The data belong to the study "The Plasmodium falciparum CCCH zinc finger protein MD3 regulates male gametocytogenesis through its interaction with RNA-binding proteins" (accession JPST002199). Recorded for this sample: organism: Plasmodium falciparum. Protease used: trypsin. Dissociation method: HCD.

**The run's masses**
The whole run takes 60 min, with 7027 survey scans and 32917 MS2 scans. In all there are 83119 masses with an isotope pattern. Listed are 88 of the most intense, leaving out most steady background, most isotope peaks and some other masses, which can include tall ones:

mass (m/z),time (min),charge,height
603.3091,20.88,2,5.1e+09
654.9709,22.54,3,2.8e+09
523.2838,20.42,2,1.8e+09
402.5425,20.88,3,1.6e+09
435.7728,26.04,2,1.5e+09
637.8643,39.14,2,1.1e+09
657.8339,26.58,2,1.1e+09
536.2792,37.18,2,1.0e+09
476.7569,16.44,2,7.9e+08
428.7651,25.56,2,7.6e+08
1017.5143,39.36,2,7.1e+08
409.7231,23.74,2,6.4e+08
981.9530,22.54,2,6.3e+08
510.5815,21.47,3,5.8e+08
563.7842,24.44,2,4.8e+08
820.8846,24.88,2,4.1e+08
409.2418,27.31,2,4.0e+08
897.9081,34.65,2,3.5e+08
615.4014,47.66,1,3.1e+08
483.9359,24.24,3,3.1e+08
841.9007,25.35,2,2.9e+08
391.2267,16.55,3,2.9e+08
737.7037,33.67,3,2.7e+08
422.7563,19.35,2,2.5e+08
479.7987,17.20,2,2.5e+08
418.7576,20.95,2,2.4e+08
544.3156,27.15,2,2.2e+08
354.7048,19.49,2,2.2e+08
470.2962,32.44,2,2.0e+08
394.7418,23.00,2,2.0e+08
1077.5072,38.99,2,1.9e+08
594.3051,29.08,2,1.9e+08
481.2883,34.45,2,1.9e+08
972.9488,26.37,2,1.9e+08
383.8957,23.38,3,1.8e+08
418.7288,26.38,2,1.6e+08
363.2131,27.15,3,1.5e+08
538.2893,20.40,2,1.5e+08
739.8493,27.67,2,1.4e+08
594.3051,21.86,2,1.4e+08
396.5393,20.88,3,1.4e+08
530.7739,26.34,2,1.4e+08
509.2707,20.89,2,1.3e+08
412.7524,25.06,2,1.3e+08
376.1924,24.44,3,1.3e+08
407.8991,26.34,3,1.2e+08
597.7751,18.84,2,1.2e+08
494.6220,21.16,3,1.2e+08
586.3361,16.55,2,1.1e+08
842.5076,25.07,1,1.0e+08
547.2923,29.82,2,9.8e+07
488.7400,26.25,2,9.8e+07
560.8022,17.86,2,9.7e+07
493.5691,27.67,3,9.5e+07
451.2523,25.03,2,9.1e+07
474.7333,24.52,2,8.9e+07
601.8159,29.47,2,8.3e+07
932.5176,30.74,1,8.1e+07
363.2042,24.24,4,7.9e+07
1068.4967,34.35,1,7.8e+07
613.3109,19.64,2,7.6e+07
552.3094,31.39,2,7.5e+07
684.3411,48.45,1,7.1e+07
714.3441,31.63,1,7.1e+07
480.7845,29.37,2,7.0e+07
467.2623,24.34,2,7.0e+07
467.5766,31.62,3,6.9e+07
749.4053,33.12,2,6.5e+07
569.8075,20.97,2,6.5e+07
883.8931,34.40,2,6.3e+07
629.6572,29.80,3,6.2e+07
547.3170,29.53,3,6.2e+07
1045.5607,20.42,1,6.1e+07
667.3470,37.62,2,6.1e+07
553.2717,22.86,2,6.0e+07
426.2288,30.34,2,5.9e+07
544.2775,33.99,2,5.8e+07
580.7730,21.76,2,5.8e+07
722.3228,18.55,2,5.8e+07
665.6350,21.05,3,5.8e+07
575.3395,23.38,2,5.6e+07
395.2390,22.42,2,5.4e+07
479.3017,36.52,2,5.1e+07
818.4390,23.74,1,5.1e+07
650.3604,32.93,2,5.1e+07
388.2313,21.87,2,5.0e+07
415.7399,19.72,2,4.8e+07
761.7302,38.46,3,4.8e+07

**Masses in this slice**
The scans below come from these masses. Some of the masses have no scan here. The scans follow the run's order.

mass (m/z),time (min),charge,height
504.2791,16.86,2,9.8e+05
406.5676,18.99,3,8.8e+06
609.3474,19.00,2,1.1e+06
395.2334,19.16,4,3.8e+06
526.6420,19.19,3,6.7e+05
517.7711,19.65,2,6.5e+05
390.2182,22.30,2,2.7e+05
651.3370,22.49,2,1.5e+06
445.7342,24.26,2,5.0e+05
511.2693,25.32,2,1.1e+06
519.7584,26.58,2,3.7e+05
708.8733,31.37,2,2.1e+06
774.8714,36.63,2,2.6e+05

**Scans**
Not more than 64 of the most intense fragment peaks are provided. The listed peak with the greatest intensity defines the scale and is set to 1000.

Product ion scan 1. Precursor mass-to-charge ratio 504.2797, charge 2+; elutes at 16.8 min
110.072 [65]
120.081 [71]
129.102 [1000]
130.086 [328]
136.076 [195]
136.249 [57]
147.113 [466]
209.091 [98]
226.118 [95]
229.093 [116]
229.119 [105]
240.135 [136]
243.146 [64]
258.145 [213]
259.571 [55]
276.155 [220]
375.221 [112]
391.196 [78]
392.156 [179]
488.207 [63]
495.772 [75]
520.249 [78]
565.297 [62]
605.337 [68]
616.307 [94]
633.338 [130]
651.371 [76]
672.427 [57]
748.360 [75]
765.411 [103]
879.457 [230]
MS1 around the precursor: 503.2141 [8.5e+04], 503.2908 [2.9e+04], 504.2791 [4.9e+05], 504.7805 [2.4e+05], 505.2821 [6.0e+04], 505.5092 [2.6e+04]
Marked peaks: y1+ at 147.113; y2+ at 276.155; y3+ at 375.221; y5+ at 651.371; y6+ at 765.411; y7+ at 879.457; b2+ at 243.146; b4+ at 520.249; b5+ at 633.338; y1-H2O+ at 129.102; y1-NH3+ at 130.086; y2-H2O+ at 258.145; b2-NH3+ at 226.118; b5-NH3+ at 616.307; a5+ at 605.337; precursor-NH3++ at 495.772; internal NN at 229.093; internal VE at 229.119; internal NYL at 391.196; internal NNY at 392.156; imm Y at 136.076
Peptide: KNNYLVEK
Probability correct: 99%

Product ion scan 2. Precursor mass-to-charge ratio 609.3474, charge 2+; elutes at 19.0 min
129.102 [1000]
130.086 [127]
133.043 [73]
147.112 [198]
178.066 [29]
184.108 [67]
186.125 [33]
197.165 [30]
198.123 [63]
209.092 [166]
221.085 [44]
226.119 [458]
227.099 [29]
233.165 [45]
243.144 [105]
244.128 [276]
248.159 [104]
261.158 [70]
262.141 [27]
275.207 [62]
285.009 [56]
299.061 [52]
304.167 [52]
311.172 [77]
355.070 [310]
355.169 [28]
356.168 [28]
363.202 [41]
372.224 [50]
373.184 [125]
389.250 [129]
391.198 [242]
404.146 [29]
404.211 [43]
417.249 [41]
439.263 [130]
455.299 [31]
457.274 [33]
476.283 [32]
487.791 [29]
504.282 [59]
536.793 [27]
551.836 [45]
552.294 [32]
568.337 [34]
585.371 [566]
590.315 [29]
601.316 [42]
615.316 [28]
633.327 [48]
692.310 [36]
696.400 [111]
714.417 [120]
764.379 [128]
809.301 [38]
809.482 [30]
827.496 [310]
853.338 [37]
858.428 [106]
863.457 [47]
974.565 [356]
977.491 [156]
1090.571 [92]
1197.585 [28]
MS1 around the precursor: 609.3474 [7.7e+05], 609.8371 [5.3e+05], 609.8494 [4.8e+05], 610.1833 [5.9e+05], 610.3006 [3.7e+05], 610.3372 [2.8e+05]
Marked peaks: y1+ at 147.112; y2+ at 275.207; y3+ at 389.250; y5+ at 585.371; y6+ at 714.417; y7+ at 827.496; y8+ at 974.565; y8++ at 487.791; y9++ at 551.836; b2+ at 244.128; b3+ at 391.198; b4+ at 504.282; b5+ at 633.327; y1-H2O+ at 129.102; y1-NH3+ at 130.086; y3-NH3+ at 372.224; y5-NH3+ at 568.337; y6-H2O+ at 696.400; y7-H2O+ at 809.482; b2-H2O+ at 226.119; b2-NH3+ at 227.099; b3-H2O+ at 373.184; b5-H2O+ at 615.316; a3+ at 363.202; a4+ at 476.283; internal FL-CO at 233.165; internal NK at 243.144; internal FL at 261.158; internal PVN at 311.172; internal PVNK at 439.263
Peptide: DKFLEPVNKK
Probability correct: 99%
Apparently also in the isolation window: KLNVSSNDITK (2+), giving y2+ at 248.159; b4+ at 455.299; y5+ at 590.315; y7+ at 764.379; b8+ at 858.428; y9+ at 977.491; y10+ at 1090.571

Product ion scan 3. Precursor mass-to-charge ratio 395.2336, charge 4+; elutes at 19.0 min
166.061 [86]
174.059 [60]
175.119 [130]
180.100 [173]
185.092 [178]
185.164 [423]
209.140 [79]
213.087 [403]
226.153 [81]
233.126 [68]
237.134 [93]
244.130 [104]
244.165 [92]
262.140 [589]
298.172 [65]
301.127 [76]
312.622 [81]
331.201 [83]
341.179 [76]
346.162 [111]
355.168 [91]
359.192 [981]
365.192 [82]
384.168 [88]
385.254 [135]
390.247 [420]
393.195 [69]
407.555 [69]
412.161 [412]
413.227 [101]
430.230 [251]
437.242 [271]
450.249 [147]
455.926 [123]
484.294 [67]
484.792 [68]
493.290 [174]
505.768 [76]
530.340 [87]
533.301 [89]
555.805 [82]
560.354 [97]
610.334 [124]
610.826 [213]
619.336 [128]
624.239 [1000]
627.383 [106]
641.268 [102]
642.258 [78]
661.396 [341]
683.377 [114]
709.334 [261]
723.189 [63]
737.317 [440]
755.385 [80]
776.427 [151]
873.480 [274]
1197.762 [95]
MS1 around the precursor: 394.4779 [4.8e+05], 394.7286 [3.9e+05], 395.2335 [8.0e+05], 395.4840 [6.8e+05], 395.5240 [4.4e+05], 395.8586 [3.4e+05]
Marked peaks: y3+ at 390.247; y5+ at 560.354; y6+ at 661.396; y6++ at 331.201; y7+ at 776.427; y8+ at 873.480; y8++ at 437.242; y9++ at 505.768; y11++ at 619.336; y11+++ at 413.227; y12++ at 683.377; y12+++ at 455.926; y11-H2O++ at 610.334; y11-NH3++ at 610.826; b4-H2O++ at 226.153; a2+ at 185.164; internal TGIS at 359.192; internal QVH at 365.192; internal KQVH at 493.290
Peptide: VLKQVHPDTGISRK
Probability correct: 99%

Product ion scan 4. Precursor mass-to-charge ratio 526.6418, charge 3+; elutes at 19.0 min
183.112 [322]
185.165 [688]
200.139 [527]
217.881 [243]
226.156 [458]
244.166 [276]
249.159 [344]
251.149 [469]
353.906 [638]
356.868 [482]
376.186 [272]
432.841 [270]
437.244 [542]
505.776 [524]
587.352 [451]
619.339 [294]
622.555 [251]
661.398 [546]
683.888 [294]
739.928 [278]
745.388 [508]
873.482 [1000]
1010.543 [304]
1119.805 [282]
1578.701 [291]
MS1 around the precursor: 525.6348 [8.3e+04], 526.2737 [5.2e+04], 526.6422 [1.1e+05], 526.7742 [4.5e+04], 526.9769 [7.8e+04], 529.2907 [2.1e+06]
The same neutral mass as scan 3, at another charge and at about the same time. Recurring here: that scan's y6+, y8+, y8++, y9++ and y11++.
Marked peaks: y6+ at 661.398; y8+ at 873.482; y8++ at 437.244; y9+ at 1010.543; y9++ at 505.776; y11++ at 619.339; y13++ at 739.928; b4-H2O++ at 226.156; a2+ at 185.165
Peptide: VLKQVHPDTGISRK
Probability correct: 90%

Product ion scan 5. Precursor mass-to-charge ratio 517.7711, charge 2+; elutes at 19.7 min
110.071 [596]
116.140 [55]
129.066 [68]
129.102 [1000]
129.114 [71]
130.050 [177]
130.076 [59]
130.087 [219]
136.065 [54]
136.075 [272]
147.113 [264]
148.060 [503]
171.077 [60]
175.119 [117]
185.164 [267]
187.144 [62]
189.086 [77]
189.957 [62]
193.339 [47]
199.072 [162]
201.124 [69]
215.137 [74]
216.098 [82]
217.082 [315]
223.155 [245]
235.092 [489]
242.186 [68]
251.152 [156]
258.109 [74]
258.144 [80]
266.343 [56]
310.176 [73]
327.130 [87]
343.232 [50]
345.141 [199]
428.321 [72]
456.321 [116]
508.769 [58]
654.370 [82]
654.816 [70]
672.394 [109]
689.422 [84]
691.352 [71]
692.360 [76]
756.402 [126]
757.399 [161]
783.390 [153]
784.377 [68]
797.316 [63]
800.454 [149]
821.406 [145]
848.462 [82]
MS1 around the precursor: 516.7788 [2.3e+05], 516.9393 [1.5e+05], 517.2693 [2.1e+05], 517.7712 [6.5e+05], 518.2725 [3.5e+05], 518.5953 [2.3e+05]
Marked peaks: y1+ at 148.060; y2+ at 235.092; b2+ at 242.186; b3+ at 343.232; b4+ at 456.321; b6+ at 672.394; b7+ at 800.454; y1-H2O+ at 130.050; y2-H2O+ at 217.082; y3-H2O+ at 345.141; a4+ at 428.321; precursor-H2O++ at 508.769
Peptide: KLTISEQSE
Probability correct: 99%

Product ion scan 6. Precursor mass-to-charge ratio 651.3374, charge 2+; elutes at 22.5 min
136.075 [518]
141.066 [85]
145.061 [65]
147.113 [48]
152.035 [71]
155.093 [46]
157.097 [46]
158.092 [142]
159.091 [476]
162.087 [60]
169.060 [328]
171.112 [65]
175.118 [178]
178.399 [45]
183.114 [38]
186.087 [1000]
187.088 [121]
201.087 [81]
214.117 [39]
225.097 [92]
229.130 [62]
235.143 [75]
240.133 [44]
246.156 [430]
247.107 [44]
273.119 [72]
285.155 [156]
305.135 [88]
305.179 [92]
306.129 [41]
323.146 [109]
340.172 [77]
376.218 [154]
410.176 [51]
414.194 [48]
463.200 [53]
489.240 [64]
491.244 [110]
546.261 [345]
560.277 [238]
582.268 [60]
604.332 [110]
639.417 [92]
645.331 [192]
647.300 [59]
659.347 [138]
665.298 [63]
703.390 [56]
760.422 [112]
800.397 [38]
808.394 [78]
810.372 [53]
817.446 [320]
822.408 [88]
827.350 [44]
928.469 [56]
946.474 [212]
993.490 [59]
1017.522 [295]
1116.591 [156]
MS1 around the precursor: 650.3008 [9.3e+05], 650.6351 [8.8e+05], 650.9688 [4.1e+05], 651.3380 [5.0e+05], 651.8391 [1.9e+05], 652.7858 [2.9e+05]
Marked peaks: y1+ at 147.113; y3+ at 305.179; y4+ at 376.218; y5+ at 491.244; y6+ at 604.332; y7+ at 703.390; y8+ at 760.422; y9+ at 817.446; y10+ at 946.474; y11+ at 1017.522; y12+ at 1116.591; b2+ at 186.087; b3+ at 285.155; y10-H2O+ at 928.469; b2-NH3+ at 169.060; a2+ at 158.092; internal GV at 157.097; internal VA at 171.112; internal AE at 201.087; internal GGV at 214.117; b2+ 13C at 187.088
Peptide: GQVAEGGVLDASAK
Probability correct: 99%

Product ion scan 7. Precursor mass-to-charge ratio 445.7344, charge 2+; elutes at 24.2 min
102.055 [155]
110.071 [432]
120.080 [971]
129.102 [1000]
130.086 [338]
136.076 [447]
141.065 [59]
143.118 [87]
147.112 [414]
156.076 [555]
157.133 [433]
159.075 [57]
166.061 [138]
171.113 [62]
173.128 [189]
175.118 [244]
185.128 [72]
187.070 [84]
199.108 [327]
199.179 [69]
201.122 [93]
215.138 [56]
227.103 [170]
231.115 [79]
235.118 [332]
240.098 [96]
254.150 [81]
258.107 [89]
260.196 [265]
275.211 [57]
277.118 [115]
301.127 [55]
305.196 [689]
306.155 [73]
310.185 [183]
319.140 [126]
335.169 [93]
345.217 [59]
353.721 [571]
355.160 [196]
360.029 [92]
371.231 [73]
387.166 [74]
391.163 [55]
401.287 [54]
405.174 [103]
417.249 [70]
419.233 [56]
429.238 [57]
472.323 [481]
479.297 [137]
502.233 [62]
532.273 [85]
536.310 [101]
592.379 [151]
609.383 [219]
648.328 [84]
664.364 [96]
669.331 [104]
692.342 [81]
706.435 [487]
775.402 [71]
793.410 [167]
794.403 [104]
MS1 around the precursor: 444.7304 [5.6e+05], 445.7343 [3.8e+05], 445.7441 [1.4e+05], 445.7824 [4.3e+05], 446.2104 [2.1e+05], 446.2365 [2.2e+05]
Marked peaks: y1+ at 147.112; y2+ at 260.196; y4+ at 536.310; y5+ at 664.364; y6+ at 793.410; b2+ at 227.103; b3+ at 355.160; b4+ at 502.233; y1-H2O+ at 129.102; y1-NH3+ at 130.086; y3-H2O+ at 371.231; y6-H2O+ at 775.402; a2+ at 199.108; internal EQF-H2O at 387.166; internal EQF at 405.174; imm E at 102.055; imm F at 120.080
Peptide: PEQFELK
Probability correct: 99%

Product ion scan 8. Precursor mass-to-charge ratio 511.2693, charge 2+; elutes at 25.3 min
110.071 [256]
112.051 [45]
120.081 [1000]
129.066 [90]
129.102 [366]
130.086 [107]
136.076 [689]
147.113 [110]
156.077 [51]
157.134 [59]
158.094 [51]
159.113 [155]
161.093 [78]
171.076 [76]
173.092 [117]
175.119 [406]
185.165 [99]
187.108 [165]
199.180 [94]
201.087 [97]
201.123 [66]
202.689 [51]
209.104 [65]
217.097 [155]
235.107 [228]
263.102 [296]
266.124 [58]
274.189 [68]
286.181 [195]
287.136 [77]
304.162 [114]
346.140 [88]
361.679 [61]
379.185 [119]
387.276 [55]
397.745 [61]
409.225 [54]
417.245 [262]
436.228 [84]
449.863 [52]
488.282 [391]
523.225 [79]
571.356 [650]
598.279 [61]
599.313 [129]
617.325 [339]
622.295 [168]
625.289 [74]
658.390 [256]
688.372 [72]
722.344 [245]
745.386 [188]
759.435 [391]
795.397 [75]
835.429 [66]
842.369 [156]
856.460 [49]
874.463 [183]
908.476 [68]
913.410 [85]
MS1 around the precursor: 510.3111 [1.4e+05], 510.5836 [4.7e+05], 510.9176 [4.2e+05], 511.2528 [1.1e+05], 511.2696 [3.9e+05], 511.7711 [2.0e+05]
Marked peaks: y1+ at 175.119; y2+ at 274.189; y3+ at 387.276; y5+ at 571.356; y5++ at 286.181; y6+ at 658.390; y7+ at 759.435; y8+ at 874.463; b2+ at 263.102; y1-NH3+ at 158.094; y8-H2O+ at 856.460; b3-H2O+ at 346.140; a2+ at 235.107; imm F at 120.081
Peptide: FDTSPSIVR
Probability correct: 99%

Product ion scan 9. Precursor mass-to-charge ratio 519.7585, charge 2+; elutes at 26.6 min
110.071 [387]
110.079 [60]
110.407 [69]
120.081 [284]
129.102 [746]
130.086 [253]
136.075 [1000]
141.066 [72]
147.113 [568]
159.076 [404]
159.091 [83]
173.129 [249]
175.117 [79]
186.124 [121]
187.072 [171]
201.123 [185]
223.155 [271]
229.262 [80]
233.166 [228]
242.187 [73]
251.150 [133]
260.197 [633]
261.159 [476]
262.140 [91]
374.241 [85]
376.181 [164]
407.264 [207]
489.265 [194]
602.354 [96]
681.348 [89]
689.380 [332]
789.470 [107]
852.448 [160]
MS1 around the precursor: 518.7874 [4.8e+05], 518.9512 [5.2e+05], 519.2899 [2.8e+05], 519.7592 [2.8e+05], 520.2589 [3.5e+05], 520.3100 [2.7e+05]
Marked peaks: y1+ at 147.113; y2+ at 262.140; y3+ at 376.181; y4+ at 489.265; y5+ at 602.354; y6+ at 689.380; y7+ at 852.448; b2+ at 187.072; y1-H2O+ at 129.102; y1-NH3+ at 130.086; a2+ at 159.076; internal SL-CO at 173.129; internal SL at 201.123; imm Y at 136.075
Peptide: DAYSLINDK
Probability correct: 99%

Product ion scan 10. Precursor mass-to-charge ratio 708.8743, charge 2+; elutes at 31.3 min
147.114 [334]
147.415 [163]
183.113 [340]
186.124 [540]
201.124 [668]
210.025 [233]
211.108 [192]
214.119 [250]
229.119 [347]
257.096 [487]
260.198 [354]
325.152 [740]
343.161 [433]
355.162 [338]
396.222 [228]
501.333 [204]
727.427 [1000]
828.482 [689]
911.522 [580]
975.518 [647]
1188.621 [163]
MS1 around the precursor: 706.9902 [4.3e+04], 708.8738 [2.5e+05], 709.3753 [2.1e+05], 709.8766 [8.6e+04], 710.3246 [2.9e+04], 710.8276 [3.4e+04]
Marked peaks: y1+ at 147.114; y2+ at 260.198; y4+ at 501.333; y6+ at 727.427; y7+ at 828.482; y8+ at 975.518; y10+ at 1188.621; b2+ at 229.119; b3+ at 343.161; y8-CH4SO+ at 911.522; b2-H2O+ at 211.108; b3-H2O+ at 325.152; a2+ at 201.124; internal VN-CO at 186.124; internal VN at 214.119; internal PEQ at 355.162
Peptide: EVNVM[+15.9949]TPEQILK
Probability correct: 99%

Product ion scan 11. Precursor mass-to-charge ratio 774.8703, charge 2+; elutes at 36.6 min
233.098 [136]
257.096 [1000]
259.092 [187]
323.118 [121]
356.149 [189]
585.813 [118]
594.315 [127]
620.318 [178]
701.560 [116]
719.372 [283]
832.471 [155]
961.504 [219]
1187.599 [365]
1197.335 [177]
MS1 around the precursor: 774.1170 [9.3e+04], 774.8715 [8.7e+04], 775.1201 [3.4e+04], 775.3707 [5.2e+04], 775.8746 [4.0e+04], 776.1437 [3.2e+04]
Marked peaks: y5+ at 620.318; y6+ at 719.372; y7+ at 832.471; y8+ at 961.504; y10+ at 1187.599; y10++ at 594.315; a2+ at 233.098; internal EE at 259.092
Peptide: EMTPEEIVNSRPF
Probability correct: 90%

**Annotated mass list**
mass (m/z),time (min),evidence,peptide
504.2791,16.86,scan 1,KNNYLVEK
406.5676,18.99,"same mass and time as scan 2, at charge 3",DKFLEPVNKK
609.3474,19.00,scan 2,DKFLEPVNKK
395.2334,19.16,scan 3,VLKQVHPDTGISRK
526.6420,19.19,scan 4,VLKQVHPDTGISRK
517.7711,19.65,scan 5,KLTISEQSE
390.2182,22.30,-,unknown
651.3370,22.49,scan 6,GQVAEGGVLDASAK
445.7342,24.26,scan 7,PEQFELK
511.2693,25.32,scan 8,FDTSPSIVR
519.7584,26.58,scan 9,DAYSLINDK
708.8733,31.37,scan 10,EVNVM[+15.9949]TPEQILK
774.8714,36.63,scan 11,EMTPEEIVNSRPF